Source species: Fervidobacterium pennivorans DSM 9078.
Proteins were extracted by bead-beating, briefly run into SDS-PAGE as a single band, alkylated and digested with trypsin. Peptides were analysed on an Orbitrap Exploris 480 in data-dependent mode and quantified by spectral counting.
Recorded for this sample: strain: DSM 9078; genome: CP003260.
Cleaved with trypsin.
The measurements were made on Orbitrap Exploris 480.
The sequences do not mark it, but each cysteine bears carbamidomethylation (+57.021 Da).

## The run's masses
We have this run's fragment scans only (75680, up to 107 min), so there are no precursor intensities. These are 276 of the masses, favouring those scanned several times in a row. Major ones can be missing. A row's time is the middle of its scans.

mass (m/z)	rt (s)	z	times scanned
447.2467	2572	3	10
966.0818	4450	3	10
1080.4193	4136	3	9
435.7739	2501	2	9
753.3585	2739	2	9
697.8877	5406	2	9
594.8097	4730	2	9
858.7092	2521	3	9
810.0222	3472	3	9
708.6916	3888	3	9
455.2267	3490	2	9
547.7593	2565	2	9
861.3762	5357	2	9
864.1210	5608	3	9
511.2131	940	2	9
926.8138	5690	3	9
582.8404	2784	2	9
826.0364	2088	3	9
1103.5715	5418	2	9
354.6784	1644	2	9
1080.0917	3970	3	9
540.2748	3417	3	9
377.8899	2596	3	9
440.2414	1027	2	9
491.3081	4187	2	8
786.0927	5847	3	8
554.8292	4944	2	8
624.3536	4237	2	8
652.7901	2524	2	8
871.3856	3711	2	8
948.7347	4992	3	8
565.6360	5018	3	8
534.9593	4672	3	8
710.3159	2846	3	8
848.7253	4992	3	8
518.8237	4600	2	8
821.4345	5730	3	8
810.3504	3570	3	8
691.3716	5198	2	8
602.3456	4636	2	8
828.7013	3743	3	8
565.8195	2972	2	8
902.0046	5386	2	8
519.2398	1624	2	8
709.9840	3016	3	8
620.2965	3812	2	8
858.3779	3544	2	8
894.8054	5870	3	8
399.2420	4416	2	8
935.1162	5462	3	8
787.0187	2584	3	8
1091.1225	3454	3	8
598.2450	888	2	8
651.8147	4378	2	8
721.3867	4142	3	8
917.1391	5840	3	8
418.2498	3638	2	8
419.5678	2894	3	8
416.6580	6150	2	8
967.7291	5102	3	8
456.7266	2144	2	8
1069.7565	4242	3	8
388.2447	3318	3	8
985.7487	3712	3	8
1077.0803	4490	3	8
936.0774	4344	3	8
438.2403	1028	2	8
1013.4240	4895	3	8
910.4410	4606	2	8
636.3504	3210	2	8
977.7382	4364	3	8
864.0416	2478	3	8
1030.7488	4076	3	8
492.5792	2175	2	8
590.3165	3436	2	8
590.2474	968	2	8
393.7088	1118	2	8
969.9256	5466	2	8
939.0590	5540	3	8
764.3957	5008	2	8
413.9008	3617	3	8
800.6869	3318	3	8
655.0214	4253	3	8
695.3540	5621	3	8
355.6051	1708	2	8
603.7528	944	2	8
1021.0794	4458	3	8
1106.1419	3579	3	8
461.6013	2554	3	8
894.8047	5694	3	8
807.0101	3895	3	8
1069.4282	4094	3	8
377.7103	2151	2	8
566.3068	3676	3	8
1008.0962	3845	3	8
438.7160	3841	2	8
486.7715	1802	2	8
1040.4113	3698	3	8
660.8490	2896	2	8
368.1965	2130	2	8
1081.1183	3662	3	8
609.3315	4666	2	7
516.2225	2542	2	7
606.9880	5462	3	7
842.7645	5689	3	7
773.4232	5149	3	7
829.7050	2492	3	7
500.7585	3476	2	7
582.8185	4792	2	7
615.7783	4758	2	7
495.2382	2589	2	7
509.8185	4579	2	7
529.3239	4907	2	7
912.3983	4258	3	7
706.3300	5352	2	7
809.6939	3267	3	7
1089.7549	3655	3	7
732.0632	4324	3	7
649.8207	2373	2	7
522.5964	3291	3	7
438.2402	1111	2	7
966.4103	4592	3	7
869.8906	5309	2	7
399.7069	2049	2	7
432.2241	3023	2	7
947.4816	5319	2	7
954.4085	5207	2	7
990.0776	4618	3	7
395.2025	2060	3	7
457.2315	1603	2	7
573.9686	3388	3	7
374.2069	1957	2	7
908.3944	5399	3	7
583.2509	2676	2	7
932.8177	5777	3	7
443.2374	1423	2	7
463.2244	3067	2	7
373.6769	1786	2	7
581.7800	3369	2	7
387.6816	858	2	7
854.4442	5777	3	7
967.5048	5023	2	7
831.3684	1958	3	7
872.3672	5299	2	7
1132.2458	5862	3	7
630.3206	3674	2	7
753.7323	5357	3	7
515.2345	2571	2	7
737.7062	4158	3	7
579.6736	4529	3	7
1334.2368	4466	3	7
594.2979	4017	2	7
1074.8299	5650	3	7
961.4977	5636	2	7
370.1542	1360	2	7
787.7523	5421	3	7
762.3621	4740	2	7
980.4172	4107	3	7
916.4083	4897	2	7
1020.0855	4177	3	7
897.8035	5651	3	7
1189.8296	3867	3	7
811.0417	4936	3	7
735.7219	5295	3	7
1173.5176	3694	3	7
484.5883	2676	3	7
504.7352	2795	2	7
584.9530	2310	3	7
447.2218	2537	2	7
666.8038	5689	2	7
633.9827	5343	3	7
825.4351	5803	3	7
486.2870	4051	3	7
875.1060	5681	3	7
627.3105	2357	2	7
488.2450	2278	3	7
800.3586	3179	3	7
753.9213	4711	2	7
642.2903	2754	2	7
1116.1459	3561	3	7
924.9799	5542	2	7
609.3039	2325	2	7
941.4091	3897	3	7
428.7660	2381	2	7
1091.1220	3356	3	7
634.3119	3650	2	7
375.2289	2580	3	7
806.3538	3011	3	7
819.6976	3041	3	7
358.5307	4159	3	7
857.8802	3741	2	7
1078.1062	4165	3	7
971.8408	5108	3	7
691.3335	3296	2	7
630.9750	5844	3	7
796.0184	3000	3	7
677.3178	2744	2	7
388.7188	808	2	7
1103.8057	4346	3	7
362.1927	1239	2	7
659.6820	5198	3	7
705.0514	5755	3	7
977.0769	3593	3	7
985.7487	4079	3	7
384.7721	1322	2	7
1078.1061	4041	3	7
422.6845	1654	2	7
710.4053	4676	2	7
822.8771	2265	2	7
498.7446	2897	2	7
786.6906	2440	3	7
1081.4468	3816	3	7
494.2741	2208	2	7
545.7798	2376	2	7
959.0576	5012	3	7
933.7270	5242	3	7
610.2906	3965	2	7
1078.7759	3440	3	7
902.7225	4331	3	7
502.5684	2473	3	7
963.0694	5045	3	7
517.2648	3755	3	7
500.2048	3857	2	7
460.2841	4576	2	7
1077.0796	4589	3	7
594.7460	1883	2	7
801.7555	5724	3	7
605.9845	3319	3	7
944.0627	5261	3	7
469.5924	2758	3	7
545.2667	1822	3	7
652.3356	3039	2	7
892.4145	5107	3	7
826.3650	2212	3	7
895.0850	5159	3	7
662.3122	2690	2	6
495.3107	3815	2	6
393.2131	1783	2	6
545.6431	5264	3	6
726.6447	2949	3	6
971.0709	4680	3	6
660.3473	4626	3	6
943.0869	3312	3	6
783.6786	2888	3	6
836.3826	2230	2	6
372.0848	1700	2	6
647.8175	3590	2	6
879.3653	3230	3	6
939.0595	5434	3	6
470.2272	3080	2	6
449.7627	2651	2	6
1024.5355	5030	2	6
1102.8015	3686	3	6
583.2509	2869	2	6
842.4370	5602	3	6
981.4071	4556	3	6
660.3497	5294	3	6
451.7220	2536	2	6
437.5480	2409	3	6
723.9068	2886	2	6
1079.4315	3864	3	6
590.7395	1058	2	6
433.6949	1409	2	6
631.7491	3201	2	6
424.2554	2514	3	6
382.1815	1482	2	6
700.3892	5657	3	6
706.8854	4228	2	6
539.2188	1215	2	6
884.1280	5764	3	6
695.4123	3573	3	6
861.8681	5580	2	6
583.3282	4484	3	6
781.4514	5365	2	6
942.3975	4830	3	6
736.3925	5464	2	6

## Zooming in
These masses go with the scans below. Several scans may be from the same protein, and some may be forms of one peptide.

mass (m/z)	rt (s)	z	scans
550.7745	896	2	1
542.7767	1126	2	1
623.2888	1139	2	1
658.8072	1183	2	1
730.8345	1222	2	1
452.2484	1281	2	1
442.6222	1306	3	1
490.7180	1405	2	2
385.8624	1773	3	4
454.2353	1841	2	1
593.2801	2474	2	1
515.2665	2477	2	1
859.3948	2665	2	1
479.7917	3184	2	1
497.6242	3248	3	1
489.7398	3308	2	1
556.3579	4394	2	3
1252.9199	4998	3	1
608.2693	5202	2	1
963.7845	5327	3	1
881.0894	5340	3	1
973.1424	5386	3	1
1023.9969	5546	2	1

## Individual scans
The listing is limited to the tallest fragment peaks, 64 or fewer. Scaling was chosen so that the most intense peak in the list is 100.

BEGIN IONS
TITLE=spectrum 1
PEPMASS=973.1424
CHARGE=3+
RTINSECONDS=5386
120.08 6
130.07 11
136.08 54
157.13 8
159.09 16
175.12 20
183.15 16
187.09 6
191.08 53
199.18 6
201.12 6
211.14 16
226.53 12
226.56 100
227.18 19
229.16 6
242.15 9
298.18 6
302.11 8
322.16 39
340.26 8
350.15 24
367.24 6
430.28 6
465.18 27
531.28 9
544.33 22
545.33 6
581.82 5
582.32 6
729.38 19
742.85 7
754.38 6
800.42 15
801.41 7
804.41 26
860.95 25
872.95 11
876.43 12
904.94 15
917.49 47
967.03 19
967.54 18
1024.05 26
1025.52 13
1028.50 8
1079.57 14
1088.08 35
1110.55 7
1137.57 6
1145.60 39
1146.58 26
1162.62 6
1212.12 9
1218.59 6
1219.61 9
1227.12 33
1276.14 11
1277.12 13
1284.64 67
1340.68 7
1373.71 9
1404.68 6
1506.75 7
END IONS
Candidates: {"YWDYDQNVLITNTEGVFVTDNRVR": "secure"}
From: Zn-dependent protease-like protein (Ferpe_1909, H9UEL5)
Annotated peaks: 175.12 (y1); 430.28 (y3); 544.33 (y4); 1162.62 (y10); 581.82 (y10++); 1506.75 (y13); 804.41 (y14++); 860.95 (y15++); 917.49 (y16++); 967.03 (y17++); 1024.05 (y18++); 1088.08 (y19++); 1145.60 (y20++); 1227.12 (y21++); 1284.64 (y22++); 350.15 (b2); 465.18 (b3); 1079.57 (y19-NH3++); 1218.59 (y21-NH3++); 1276.14 (y22-NH3++); 322.16 (a2); 199.18 (internal LI-CO); 201.12 (internal VT); 227.18 (internal LI); 302.11 (internal WD); 120.08 (imm. F); 136.08 (imm. Y); 159.09 (imm. W); 582.32 (y10++ isotope)

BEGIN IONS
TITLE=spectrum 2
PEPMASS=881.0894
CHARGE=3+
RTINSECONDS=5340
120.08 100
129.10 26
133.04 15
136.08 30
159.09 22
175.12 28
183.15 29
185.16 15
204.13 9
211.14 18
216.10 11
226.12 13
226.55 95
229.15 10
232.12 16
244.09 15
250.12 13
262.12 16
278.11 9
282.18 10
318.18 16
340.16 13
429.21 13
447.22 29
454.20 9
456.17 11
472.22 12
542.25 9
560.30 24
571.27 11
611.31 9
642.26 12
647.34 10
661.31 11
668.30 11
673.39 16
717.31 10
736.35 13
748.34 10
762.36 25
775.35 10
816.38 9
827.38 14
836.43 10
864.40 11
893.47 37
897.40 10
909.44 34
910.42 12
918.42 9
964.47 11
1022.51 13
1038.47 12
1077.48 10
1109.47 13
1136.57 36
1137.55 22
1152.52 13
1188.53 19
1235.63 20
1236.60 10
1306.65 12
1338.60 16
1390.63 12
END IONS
Candidates: {"GGGSVNPATGEFNFAVNEGYLIENGK": "probable"}
From: Zn-dependent protease-like protein (Ferpe_1909, H9UEL5)
Annotated peaks: 204.13 (y2); 318.18 (y3); 447.22 (y4); 560.30 (y5); 673.39 (y6); 893.47 (y8); 1022.51 (y9); 1136.57 (y10); 1235.63 (y11); 1306.65 (y12); 472.22 (b6); 1188.53 (b13); 129.10 (y1-H2O); 429.21 (y4-H2O); 340.16 (b5-H2O); 454.20 (b6-H2O); 120.08 (imm. F); 136.08 (imm. Y)

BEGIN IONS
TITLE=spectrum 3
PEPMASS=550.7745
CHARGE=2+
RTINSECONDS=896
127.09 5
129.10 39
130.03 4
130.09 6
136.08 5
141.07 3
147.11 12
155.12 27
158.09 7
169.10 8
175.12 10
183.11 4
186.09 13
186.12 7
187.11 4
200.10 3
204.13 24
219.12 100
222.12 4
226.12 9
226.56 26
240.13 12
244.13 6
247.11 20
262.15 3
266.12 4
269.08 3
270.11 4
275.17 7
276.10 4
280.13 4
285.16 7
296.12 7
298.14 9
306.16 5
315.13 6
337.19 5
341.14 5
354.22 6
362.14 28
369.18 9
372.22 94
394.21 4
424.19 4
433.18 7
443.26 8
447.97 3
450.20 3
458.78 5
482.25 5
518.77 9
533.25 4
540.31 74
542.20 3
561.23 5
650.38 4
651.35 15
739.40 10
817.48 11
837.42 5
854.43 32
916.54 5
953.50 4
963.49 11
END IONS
Candidates: {"M[Oxidation]VDAQPAPAGK": "secure"}
From: Zn-dependent protease-like protein (Ferpe_1909, H9UEL5)
Annotated peaks: 147.11 (y1); 204.13 (y2); 275.17 (y3); 372.22 (y4); 443.26 (y5); 540.31 (y6); 739.40 (y8); 854.43 (y9); 953.50 (y10); 247.11 (b2); 362.14 (b3); 433.18 (b4); 561.23 (b5); 129.10 (y1-H2O); 130.09 (y1-NH3); 186.12 (y2-H2O); 187.11 (y2-NH3); 354.22 (y4-H2O); 262.15 (y6-NH3++); 651.35 (y7-NH3); 183.11 (b2-CH4SO); 298.14 (b3-CH4SO); 219.12 (a2); 518.77 (parent-CH4SO++); 169.10 (internal PA); 200.10 (internal AQ); 226.12 (internal QP); 240.13 (internal APA); 315.13 (internal DAQ); 337.19 (internal PAPA); 394.21 (internal QPAP)

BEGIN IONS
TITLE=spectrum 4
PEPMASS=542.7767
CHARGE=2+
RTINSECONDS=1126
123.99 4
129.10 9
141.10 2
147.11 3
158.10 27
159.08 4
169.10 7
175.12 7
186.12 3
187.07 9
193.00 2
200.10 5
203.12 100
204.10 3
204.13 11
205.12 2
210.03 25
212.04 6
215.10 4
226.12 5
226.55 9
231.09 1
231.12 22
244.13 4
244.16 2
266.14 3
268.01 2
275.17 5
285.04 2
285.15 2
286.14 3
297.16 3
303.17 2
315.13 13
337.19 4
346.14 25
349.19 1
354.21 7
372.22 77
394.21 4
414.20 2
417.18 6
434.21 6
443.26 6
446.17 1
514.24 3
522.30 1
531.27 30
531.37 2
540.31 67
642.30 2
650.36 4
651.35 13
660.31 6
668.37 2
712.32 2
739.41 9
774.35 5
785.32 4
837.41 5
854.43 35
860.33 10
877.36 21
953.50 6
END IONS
Relative to scan 3, this peptide measures about 16.00 Da lighter. Shared peaks include scan 3's y2, y3, y4, y5, y6, y8, y9 and y10. Moved by the same mass: that scan's b2 to 231.12, b3 to 346.14, b4 to 417.18.
Candidates: {"MVDAQPAPAGK": "secure"}
From: Zn-dependent protease-like protein (Ferpe_1909, H9UEL5)
Annotated peaks: 147.11 (y1); 204.13 (y2); 275.17 (y3); 372.22 (y4); 443.26 (y5); 540.31 (y6); 668.37 (y7); 739.41 (y8); 854.43 (y9); 953.50 (y10); 231.12 (b2); 346.14 (b3); 417.18 (b4); 129.10 (y1-H2O); 186.12 (y2-H2O); 354.21 (y4-H2O); 651.35 (y7-NH3); 837.41 (y9-NH3); 203.12 (a2); 141.10 (internal PA-CO); 159.08 (internal DA-CO); 169.10 (internal PA); 187.07 (internal DA); 200.10 (internal AQ); 215.10 (internal VD); 226.12 (internal QP); 286.14 (internal VDA); 297.16 (internal AQP); 315.13 (internal DAQ); 337.19 (internal PAPA); 394.21 (internal QPAP); 414.20 (internal VDAQ)

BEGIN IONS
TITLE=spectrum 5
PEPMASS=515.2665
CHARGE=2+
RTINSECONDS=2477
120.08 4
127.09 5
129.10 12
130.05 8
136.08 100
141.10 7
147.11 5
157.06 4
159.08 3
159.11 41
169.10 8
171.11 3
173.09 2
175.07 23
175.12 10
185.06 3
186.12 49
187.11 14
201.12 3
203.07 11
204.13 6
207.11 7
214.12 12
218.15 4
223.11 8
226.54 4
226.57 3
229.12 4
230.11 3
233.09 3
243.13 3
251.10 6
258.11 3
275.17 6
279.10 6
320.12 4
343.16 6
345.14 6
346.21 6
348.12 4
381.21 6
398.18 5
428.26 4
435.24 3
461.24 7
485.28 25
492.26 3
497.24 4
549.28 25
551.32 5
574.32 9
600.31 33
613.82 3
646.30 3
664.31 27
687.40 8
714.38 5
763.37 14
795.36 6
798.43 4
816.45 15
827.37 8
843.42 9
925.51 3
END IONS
Candidates: {"SVEYGLYAK": "probable"}
From: Zn-dependent protease-like protein (Ferpe_1909, H9UEL5)
Annotated peaks: 147.11 (y1); 218.15 (y2); 381.21 (y3); 551.32 (y5); 714.38 (y6); 843.42 (y7); 187.11 (b2); 129.10 (y1-H2O); 201.12 (y2-NH3); 169.10 (b2-H2O); 159.11 (a2); 497.24 (internal YGLY); 136.08 (imm. Y)

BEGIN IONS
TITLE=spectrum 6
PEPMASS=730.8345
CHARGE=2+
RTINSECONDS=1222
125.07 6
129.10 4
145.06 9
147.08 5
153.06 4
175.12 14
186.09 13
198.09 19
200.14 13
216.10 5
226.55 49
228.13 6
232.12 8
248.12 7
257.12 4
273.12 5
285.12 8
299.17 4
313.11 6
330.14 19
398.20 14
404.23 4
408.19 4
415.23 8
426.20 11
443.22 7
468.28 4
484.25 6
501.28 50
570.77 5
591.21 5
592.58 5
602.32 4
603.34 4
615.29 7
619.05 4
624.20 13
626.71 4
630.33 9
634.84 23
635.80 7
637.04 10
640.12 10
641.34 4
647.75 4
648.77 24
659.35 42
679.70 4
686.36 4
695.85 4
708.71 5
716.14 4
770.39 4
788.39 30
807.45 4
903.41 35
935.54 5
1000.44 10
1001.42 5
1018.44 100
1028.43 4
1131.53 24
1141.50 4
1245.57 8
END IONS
Candidates: {"GSANIDDEGTPTQR": "secure"}
From: Zn-dependent protease-like protein (Ferpe_1909, H9UEL5)
Annotated peaks: 175.12 (y1); 404.23 (y3); 501.28 (y4); 602.32 (y5); 659.35 (y6); 788.39 (y7); 903.41 (y8); 1018.44 (y9); 1131.53 (y10); 1245.57 (y11); 145.06 (b2); 216.10 (b3); 330.14 (b4); 443.22 (b5); 484.25 (y4-NH3); 641.34 (y6-H2O); 1000.44 (y9-H2O); 1001.42 (y9-NH3); 198.09 (b3-H2O); 313.11 (b4-NH3); 426.20 (b5-NH3); 415.23 (a5); 186.09 (internal AN); 200.14 (internal NI-CO); 228.13 (internal NI); 273.12 (internal SAN); 299.17 (internal ANI)

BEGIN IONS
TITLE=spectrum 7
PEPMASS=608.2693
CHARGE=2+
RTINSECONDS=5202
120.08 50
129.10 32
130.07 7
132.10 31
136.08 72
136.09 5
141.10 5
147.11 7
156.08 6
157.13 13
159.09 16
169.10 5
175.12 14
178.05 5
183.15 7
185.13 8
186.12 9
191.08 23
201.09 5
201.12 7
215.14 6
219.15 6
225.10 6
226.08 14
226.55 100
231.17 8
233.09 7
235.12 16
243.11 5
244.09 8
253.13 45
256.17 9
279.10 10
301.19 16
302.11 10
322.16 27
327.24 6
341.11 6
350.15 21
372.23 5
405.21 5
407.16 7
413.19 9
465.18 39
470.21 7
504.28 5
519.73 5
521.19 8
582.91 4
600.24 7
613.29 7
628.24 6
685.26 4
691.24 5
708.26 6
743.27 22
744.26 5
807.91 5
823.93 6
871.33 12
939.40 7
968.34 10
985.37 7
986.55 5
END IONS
Candidates: {"YWDYDQNVL": "secure"}
From: Zn-dependent protease-like protein (Ferpe_1909, H9UEL5)
Annotated peaks: 132.10 (y1); 231.17 (y2); 350.15 (b2); 465.18 (b3); 628.24 (b4); 743.27 (b5); 871.33 (b6); 985.37 (b7); 968.34 (b7-NH3); 322.16 (a2); 600.24 (a4); 407.16 (internal YDQ); 136.08 (imm. Y); 159.09 (imm. W)

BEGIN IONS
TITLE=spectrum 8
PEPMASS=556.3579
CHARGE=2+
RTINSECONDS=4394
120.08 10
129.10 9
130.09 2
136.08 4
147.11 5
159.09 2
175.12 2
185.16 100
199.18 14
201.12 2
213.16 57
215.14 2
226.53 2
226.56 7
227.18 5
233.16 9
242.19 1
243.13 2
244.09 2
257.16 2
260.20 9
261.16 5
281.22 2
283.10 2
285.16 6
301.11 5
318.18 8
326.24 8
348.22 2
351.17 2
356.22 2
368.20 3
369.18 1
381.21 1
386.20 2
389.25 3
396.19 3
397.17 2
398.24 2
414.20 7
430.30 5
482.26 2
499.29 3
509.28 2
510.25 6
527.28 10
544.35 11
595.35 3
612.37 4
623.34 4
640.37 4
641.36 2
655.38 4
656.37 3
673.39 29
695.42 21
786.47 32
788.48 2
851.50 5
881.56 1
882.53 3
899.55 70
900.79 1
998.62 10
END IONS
Candidates: {"IVLIENGILK": "secure"}
From: Zn-dependent protease-like protein (Ferpe_1909, H9UEL5)
Annotated peaks: 147.11 (y1); 260.20 (y2); 430.30 (y4); 544.35 (y5); 673.39 (y6); 786.47 (y7); 899.55 (y8); 998.62 (y9); 213.16 (b2); 326.24 (b3); 129.10 (y1-H2O); 130.09 (y1-NH3); 242.19 (y2-H2O); 655.38 (y6-H2O); 882.53 (y8-NH3); 185.16 (a2); 199.18 (internal LI-CO); 215.14 (internal IE-CO); 227.18 (internal LI); 243.13 (internal IE); 244.09 (internal EN); 283.10 (internal ENG-H2O); 285.16 (internal NGI); 301.11 (internal ENG); 356.22 (internal LIE); 398.24 (internal NGIL); 414.20 (internal IENG)

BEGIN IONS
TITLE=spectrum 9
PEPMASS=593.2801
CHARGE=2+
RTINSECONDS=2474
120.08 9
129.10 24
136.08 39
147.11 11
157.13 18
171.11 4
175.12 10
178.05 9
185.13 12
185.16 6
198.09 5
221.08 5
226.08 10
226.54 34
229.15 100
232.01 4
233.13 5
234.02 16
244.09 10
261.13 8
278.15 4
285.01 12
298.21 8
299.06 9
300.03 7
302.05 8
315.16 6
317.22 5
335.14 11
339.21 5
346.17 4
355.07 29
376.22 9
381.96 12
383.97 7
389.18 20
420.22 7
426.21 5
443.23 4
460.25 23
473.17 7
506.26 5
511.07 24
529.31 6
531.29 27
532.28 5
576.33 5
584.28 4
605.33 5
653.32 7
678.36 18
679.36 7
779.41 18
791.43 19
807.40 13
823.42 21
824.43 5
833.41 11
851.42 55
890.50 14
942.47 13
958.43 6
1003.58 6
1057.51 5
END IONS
Candidates: {"QDYTFAPTSR": "secure"}
From: Zn-dependent protease-like protein (Ferpe_1909, H9UEL5)
Annotated peaks: 175.12 (y1); 460.25 (y4); 531.29 (y5); 678.36 (y6); 779.41 (y7); 942.47 (y8); 1057.51 (y9); 244.09 (b2); 346.17 (y3-NH3); 443.23 (y4-NH3); 226.08 (b2-H2O); 584.28 (parent-H2O++); 120.08 (imm. F); 136.08 (imm. Y)

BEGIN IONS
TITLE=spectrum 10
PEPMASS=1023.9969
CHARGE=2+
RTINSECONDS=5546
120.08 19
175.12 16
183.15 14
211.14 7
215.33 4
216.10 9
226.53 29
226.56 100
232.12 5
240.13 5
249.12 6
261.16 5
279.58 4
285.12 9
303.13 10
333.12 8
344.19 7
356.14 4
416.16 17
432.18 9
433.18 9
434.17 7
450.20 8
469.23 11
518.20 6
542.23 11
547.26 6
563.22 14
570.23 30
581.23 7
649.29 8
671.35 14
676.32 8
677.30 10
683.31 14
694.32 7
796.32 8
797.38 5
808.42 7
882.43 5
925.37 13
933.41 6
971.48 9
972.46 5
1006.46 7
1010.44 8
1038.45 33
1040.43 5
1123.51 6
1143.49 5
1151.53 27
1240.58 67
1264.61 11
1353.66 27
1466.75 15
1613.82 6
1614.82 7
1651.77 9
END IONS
Candidates: {"MSNTFILPGDYHPEEIIA": "probable"}
From: Zn-dependent protease-like protein (Ferpe_1909, H9UEL5)
Annotated peaks: 671.35 (y6); 808.42 (y7); 971.48 (y8); 1240.58 (y11); 1353.66 (y12); 1466.75 (y13); 1613.82 (y14); 333.12 (b3); 434.17 (b4); 581.23 (b5); 694.32 (b6); 416.16 (b4-H2O); 563.22 (b5-H2O); 676.32 (b6-H2O); 677.30 (b6-NH3); 356.14 (internal PEE); 450.20 (internal SNTF); 469.23 (internal PEEI); 570.23 (internal PGDYH); 120.08 (imm. F); 1614.82 (y14 isotope)

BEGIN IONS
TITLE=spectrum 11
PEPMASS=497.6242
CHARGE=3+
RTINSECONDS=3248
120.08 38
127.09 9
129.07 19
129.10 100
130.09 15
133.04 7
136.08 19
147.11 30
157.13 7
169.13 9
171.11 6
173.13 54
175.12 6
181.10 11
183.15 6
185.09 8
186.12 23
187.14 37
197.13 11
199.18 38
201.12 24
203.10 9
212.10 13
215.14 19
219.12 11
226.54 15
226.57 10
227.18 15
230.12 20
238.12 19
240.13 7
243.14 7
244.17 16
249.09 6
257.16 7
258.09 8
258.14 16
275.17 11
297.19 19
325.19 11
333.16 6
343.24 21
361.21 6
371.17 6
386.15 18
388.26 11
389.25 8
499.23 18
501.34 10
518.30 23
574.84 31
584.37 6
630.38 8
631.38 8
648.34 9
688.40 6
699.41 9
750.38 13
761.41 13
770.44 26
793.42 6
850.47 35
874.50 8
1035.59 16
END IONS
Candidates: {"GATLIGKGYEIIQK": "secure"}
From: Zn-dependent protease-like protein (Ferpe_1909, H9UEL5)
Annotated peaks: 147.11 (y1); 275.17 (y2); 388.26 (y3); 501.34 (y4); 630.38 (y5); 850.47 (y7); 1035.59 (y9); 518.30 (y9++); 574.84 (y10++); 631.38 (y11++); 129.07 (b2); 230.12 (b3); 129.10 (y1-H2O); 130.09 (y1-NH3); 257.16 (y2-H2O); 258.14 (y2-NH3); 212.10 (b3-H2O); 325.19 (b4-H2O); 243.14 (internal GKG); 136.08 (imm. Y)

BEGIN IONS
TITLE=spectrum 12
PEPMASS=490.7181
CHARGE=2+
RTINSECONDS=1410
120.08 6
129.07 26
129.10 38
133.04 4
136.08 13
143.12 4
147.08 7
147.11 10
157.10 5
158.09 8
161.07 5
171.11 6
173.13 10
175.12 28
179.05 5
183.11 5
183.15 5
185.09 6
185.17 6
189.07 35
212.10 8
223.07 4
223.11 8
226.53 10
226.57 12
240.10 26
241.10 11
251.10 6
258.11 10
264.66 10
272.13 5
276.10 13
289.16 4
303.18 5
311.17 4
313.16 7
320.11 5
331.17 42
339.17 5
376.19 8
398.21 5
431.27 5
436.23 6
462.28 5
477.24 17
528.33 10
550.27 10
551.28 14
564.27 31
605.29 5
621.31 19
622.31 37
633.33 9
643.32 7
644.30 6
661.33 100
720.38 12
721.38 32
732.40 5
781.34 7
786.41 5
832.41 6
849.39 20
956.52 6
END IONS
Candidates: {"MGMPSTGSGR": "secure"}
From: Zn-dependent protease-like protein (Ferpe_1909, H9UEL5)
Annotated peaks: 175.12 (y1); 376.19 (y4); 477.24 (y5); 564.27 (y6); 661.33 (y7); 331.17 (y7++); 849.39 (y9); 189.07 (b2); 320.11 (b3); 158.09 (y1-NH3); 643.32 (y7-H2O); 644.30 (y7-NH3); 161.07 (a2)

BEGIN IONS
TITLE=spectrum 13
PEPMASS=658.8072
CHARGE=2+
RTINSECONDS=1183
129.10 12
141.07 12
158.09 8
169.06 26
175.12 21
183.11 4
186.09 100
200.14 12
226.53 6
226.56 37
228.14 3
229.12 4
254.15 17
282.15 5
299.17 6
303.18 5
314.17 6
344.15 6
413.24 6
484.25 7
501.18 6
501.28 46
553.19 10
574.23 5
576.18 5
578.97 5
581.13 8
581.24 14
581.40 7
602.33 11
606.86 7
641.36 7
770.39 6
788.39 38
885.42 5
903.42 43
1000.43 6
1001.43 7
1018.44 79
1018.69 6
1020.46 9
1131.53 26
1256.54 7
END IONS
Against scan 6, the neutral mass is about 144.05 Da lighter. Shared peaks include that scan's y1, y4, y5, y7, y8, y9 and y10. Shifted by that mass: scan 6's b4 to 186.09 (b2 here), b5 to 299.17 (b3 here).
Candidates: {"ANIDDEGTPTQR": "secure"}
From: Zn-dependent protease-like protein (Ferpe_1909, H9UEL5)
Annotated peaks: 175.12 (y1); 303.18 (y2); 501.28 (y4); 602.33 (y5); 788.39 (y7); 903.42 (y8); 1018.44 (y9); 1131.53 (y10); 186.09 (b2); 299.17 (b3); 484.25 (y4-NH3); 1000.43 (y9-H2O); 169.06 (b2-NH3); 282.15 (b3-NH3); 158.09 (a2); 200.14 (internal NI-CO); 228.14 (internal NI); 229.12 (internal ID); 344.15 (internal IDD); 1001.43 (y9-H2O isotope)

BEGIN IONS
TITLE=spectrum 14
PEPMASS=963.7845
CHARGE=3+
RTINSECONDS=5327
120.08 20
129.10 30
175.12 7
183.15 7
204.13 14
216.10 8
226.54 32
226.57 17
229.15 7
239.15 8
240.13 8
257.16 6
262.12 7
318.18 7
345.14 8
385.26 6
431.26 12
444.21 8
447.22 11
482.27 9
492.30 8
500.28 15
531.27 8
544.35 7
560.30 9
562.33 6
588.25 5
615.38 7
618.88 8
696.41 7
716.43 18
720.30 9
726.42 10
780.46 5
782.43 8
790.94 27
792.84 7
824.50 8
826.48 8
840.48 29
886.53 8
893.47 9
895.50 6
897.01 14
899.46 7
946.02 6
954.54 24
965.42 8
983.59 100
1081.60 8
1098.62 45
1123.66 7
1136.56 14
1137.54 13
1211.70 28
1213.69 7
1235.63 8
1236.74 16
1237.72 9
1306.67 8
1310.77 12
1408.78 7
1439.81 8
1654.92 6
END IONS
Compared with scan 2, this peptide measures about 248.09 Da heavier. Shared peaks include scan 2's y2, y3, y4, y5, y8, y10, y11 and y12. Shifted by that mass: that scan's b6 to 720.30 (b8 here).
Candidates: {"TM[Oxidation]GGGSVNPATGEFNFAVNEGYLIENGK": "probable"}
From: Zn-dependent protease-like protein (Ferpe_1909, H9UEL5)
Annotated peaks: 204.13 (y2); 318.18 (y3); 447.22 (y4); 560.30 (y5); 893.47 (y8); 1136.56 (y10); 1235.63 (y11); 1306.67 (y12); 720.30 (b8); 129.10 (y1-H2O); 588.25 (b7-H2O); 120.08 (imm. F)

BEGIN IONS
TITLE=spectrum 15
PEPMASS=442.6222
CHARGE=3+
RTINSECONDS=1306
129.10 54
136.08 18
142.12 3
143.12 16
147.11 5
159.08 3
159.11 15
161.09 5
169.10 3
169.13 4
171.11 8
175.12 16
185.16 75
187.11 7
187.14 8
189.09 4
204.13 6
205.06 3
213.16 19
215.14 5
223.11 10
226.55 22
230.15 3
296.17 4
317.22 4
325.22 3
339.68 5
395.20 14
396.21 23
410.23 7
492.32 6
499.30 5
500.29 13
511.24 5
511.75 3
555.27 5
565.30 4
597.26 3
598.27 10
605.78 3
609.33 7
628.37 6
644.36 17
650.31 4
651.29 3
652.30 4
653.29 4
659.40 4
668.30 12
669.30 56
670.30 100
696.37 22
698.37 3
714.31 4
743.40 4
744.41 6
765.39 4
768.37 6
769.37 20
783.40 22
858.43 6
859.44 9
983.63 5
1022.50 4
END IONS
Candidates: {"ITKPVKGATLIGK": "probable"}
From: Zn-dependent protease-like protein (Ferpe_1909, H9UEL5)
Annotated peaks: 147.11 (y1); 204.13 (y2); 317.22 (y3); 159.11 (y3++); 659.40 (y7); 983.63 (y10); 492.32 (y10++); 215.14 (b2); 129.10 (y1-H2O); 187.11 (y2-NH3); 325.22 (b3-H2O); 187.14 (a2)

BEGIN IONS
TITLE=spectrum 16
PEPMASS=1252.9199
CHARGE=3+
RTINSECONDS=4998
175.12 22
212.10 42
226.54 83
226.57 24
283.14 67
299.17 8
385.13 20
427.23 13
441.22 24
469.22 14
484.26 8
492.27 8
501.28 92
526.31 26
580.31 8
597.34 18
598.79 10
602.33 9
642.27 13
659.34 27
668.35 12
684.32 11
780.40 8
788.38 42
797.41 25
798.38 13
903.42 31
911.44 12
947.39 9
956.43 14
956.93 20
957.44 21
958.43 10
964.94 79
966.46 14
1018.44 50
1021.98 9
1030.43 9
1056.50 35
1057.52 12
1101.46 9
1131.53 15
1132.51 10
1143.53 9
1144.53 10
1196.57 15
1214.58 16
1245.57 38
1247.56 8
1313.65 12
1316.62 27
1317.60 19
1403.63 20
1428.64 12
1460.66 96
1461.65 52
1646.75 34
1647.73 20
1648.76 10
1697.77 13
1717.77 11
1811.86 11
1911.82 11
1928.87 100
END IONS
Compared with scan 6, this peptide measures about 2296.08 Da heavier. Shared peaks include scan 6's y4, y5, y6, y7, y8, y9, y10 and y11.
Candidates: {"LGQQVAAECVSAVDDATIPNAWGSANIDDEGTPTQR": "secure"}
From: Zn-dependent protease-like protein (Ferpe_1909, H9UEL5)
Annotated peaks: 175.12 (y1); 501.28 (y4); 602.33 (y5); 659.34 (y6); 788.38 (y7); 903.42 (y8); 1018.44 (y9); 1131.53 (y10); 1245.57 (y11); 1316.62 (y12); 1403.63 (y13); 1460.66 (y14); 1646.75 (y15); 1717.77 (y16); 1928.87 (y18); 964.94 (y18++); 299.17 (b3); 427.23 (b4); 597.34 (b6); 797.41 (b8); 957.44 (b9); 1056.50 (b10); 1143.53 (b11); 1214.58 (b12); 1313.65 (b13); 1911.82 (y18-NH3); 956.43 (y18-NH3++); 580.31 (b6-NH3); 780.40 (b8-NH3); 1196.57 (b12-H2O); 1697.77 (b17-H2O); 1811.86 (b18-NH3); 212.10 (internal PN); 283.14 (internal PNA); 469.22 (internal PNAW); 956.93 (y18-NH3++ isotope); 1144.53 (b11 isotope)

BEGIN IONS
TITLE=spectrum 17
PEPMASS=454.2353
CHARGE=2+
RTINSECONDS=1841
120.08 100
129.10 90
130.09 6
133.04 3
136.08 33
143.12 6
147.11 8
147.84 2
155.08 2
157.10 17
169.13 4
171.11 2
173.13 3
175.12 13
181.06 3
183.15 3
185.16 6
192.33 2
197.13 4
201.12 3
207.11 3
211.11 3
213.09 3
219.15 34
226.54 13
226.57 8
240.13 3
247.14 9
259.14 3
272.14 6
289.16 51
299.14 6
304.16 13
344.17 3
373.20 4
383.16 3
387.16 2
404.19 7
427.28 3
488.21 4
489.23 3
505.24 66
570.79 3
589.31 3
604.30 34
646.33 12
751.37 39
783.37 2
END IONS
Candidates: {"GVFVTDNR": "secure"}
From: Zn-dependent protease-like protein (Ferpe_1909, H9UEL5)
Annotated peaks: 175.12 (y1); 289.16 (y2); 404.19 (y3); 505.24 (y4); 604.30 (y5); 751.37 (y6); 157.10 (b2); 304.16 (b3); 272.14 (y2-NH3); 387.16 (y3-NH3); 488.21 (y4-NH3); 129.10 (a2); 173.13 (internal VT-CO); 201.12 (internal VT); 219.15 (internal VF-CO); 247.14 (internal VF); 120.08 (imm. F)

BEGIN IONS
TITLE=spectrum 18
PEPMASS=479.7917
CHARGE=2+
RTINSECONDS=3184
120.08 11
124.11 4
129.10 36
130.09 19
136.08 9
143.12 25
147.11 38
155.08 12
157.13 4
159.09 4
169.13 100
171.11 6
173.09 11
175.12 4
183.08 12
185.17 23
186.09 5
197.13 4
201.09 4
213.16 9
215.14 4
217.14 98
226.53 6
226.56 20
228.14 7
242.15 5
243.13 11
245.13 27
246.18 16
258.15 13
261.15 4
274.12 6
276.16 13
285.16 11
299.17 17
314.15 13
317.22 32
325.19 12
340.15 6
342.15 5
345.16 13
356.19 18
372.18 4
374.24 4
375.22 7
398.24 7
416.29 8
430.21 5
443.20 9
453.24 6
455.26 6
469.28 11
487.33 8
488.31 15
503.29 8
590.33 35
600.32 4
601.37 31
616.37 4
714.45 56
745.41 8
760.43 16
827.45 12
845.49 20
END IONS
Candidates: {"LMINAVAVK": "secure"}
From: Zn-dependent protease-like protein (Ferpe_1909, H9UEL5)
Annotated peaks: 147.11 (y1); 246.18 (y2); 317.22 (y3); 416.29 (y4); 487.33 (y5); 601.37 (y6); 714.45 (y7); 845.49 (y8); 245.13 (b2); 129.10 (y1-H2O); 130.09 (y1-NH3); 217.14 (a2); 242.15 (internal AVA); 285.16 (internal NAV); 299.17 (internal INA); 356.19 (internal NAVA); 398.24 (internal INAV); 430.21 (internal MINA)

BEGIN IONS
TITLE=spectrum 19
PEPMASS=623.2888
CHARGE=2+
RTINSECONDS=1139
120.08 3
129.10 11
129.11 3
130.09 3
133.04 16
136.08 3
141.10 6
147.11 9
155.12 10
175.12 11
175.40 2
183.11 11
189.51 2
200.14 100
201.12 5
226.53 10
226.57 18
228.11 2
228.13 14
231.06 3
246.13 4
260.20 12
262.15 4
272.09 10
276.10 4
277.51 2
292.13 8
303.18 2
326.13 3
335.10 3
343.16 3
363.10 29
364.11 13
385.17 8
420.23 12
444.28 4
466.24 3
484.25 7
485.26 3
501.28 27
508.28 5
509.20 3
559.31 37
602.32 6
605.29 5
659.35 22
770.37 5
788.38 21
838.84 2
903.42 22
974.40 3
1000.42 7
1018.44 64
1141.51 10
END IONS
Relative to scan 13, this peptide measures about 71.04 Da lighter. Shared peaks include scan 13's y1, y2, y4, y5, y7, y8 and y9. Moved by the same mass: that scan's b3 to 228.13 (b2 here).
Candidates: {"NIDDEGTPTQR": "secure"}
From: Zn-dependent protease-like protein (Ferpe_1909, H9UEL5)
Annotated peaks: 175.12 (y1); 303.18 (y2); 501.28 (y4); 602.32 (y5); 659.35 (y6); 788.38 (y7); 903.42 (y8); 1018.44 (y9); 228.13 (b2); 343.16 (b3); 484.25 (y4-NH3); 770.37 (y7-H2O); 1000.42 (y9-H2O); 326.13 (b3-NH3); 200.14 (a2); 231.06 (internal DD); 385.17 (internal EGTP); 129.11 (imm. R)

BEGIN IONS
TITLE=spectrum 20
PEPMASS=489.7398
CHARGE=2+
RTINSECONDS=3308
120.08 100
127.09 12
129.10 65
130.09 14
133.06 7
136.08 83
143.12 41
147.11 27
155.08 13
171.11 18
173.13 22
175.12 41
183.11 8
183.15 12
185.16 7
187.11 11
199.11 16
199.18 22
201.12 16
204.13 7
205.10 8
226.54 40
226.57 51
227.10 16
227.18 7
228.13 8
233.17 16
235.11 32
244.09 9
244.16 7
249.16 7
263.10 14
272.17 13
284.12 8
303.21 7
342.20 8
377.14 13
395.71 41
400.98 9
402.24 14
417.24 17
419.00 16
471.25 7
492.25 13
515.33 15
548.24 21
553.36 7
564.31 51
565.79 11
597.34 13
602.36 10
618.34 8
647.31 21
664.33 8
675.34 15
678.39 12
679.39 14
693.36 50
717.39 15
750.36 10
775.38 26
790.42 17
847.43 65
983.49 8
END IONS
Candidates: {"MGPEFLER": "secure"}
From: Zn-dependent protease-like protein (Ferpe_1909, H9UEL5)
Annotated peaks: 175.12 (y1); 417.24 (y3); 564.31 (y4); 693.36 (y5); 790.42 (y6); 395.71 (y6++); 847.43 (y7); 675.34 (y5-H2O); 284.12 (internal GPE); 120.08 (imm. F)

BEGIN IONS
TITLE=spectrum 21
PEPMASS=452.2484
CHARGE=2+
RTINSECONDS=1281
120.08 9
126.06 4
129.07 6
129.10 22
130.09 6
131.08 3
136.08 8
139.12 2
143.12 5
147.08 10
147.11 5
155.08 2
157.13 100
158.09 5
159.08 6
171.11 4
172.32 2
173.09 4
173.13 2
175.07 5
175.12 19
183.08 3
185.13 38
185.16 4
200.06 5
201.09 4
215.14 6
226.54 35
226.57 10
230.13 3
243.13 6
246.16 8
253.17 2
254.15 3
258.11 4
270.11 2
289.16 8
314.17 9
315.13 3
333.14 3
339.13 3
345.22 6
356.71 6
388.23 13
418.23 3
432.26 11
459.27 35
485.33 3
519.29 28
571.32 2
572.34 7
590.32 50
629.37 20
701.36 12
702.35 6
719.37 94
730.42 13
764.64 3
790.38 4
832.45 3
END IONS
Candidates: {"ALEASSVAR": "secure"}
From: Zn-dependent protease-like protein (Ferpe_1909, H9UEL5)
Annotated peaks: 175.12 (y1); 246.16 (y2); 345.22 (y3); 432.26 (y4); 519.29 (y5); 590.32 (y6); 719.37 (y7); 832.45 (y8); 185.13 (b2); 314.17 (b3); 158.09 (y1-NH3); 701.36 (y7-H2O); 157.13 (a2); 131.08 (internal AS-CO); 143.12 (internal VA-CO); 147.08 (internal SS-CO); 159.08 (internal AS); 171.11 (internal VA); 173.09 (internal EA-CO); 175.07 (internal SS); 183.08 (internal EA-H2O); 201.09 (internal EA); 215.14 (internal LE-CO); 243.13 (internal LE)

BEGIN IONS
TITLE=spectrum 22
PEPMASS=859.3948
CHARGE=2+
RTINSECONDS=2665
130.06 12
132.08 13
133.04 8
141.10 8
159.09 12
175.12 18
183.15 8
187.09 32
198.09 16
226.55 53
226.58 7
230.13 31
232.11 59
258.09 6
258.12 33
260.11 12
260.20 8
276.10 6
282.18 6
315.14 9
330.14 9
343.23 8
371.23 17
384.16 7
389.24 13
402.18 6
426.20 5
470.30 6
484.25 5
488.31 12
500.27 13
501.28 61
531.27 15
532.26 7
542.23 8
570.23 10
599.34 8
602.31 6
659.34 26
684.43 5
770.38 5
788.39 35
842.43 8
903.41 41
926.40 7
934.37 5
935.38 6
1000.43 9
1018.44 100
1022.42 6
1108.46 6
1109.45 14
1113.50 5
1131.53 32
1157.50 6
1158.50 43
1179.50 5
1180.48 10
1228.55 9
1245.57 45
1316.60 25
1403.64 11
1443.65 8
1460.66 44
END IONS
Against scan 6, the neutral mass is about 257.12 Da heavier. The peaks in common include scan 6's y4, y5, y6, y7, y8, y9, y10 and y11. Moved by the same mass: that scan's b2 to 402.18 (b4 here).
Candidates: {"AWGSANIDDEGTPTQR": "secure"}
From: Zn-dependent protease-like protein (Ferpe_1909, H9UEL5)
Annotated peaks: 175.12 (y1); 501.28 (y4); 602.31 (y5); 659.34 (y6); 788.39 (y7); 903.41 (y8); 1018.44 (y9); 1131.53 (y10); 1245.57 (y11); 1316.60 (y12); 1403.64 (y13); 1460.66 (y14); 258.12 (b2); 315.14 (b3); 402.18 (b4); 484.25 (y4-NH3); 770.38 (y7-H2O); 1000.43 (y9-H2O); 1113.50 (y10-H2O); 1228.55 (y11-NH3); 1443.65 (y14-NH3); 384.16 (b4-H2O); 570.23 (b6-NH3); 230.13 (a2); 330.14 (internal GSAN); 159.09 (imm. W)

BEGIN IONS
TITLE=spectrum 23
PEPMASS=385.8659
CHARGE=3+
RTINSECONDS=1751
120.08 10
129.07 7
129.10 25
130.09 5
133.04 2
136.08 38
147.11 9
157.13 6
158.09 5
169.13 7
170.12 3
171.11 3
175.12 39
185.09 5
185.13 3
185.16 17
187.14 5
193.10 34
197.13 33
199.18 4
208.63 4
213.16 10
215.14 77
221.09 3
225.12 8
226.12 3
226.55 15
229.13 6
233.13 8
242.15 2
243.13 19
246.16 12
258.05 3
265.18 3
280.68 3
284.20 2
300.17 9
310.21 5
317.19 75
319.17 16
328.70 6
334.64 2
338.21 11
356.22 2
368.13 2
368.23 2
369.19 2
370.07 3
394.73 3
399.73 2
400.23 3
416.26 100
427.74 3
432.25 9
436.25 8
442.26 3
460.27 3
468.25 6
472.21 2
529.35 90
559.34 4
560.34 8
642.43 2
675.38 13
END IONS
Candidates: {"GYM[Oxidation]IDKLGSR": "secure"}
From: Zn-dependent protease-like protein (Ferpe_1909, H9UEL5)
Annotated peaks: 175.12 (y1); 319.17 (y3); 432.25 (y4); 560.34 (y5); 280.68 (y5++); 675.38 (y6); 394.73 (y7++); 468.25 (y8++); 221.09 (b2); 368.13 (b3); 158.09 (y1-NH3); 436.25 (y8-CH4SO++); 193.10 (a2); 136.08 (imm. Y)
Probable co-eluting peptide: EIIVAAR/2 at m/z 386.24, with 243.13 (b2); 246.16 (y2); 317.19 (y3); 416.26 (y4); 529.35 (y5); 642.43 (y6)

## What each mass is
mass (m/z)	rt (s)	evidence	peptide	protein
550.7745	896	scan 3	M[Oxidation]VDAQPAPAGK	Zn-dependent protease-like protein (H9UEL5)
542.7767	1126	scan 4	MVDAQPAPAGK	Zn-dependent protease-like protein (H9UEL5)
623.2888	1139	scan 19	NIDDEGTPTQR	Zn-dependent protease-like protein (H9UEL5)
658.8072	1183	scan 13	ANIDDEGTPTQR	Zn-dependent protease-like protein (H9UEL5)
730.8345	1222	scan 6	GSANIDDEGTPTQR	Zn-dependent protease-like protein (H9UEL5)
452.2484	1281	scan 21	ALEASSVAR	Zn-dependent protease-like protein (H9UEL5)
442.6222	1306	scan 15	ITKPVKGATLIGK	Zn-dependent protease-like protein (H9UEL5)
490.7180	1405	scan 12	MGMPSTGSGR	Zn-dependent protease-like protein (H9UEL5)
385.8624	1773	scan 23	GYM[Oxidation]IDKLGSR	Zn-dependent protease-like protein (H9UEL5)
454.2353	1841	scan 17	GVFVTDNR	Zn-dependent protease-like protein (H9UEL5)
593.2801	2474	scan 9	QDYTFAPTSR	Zn-dependent protease-like protein (H9UEL5)
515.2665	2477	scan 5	SVEYGLYAK	Zn-dependent protease-like protein (H9UEL5)
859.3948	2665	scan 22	AWGSANIDDEGTPTQR	Zn-dependent protease-like protein (H9UEL5)
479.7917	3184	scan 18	LMINAVAVK	Zn-dependent protease-like protein (H9UEL5)
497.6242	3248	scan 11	GATLIGKGYEIIQK	Zn-dependent protease-like protein (H9UEL5)
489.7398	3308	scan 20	MGPEFLER	Zn-dependent protease-like protein (H9UEL5)
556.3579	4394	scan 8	IVLIENGILK	Zn-dependent protease-like protein (H9UEL5)
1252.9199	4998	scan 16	LGQQVAAECVSAVDDATIPNAWGSANIDDEGTPTQR	Zn-dependent protease-like protein (H9UEL5)
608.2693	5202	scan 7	YWDYDQNVL	Zn-dependent protease-like protein (H9UEL5)
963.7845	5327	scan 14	TM[Oxidation]GGGSVNPATGEFNFAVNEGYLIENGK	Zn-dependent protease-like protein (H9UEL5)
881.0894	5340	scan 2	GGGSVNPATGEFNFAVNEGYLIENGK	Zn-dependent protease-like protein (H9UEL5)
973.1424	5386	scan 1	YWDYDQNVLITNTEGVFVTDNRVR	Zn-dependent protease-like protein (H9UEL5)
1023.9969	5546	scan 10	MSNTFILPGDYHPEEIIA	Zn-dependent protease-like protein (H9UEL5)

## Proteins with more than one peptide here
- Scans 1, 2, 3, 4, 5, 6, 7, 8, 9, 10, 11, 12, 13, 14, 15, 16, 17, 18, 19, 20, 21, 22 and 23: 22 peptides of Zn-dependent protease-like protein (Ferpe_1909, H9UEL5). These scans cover residues 149-172, 175-183, 198-205, 222-232, 253-261, 270-325, 327-336 and 338-422 of its 465 residues.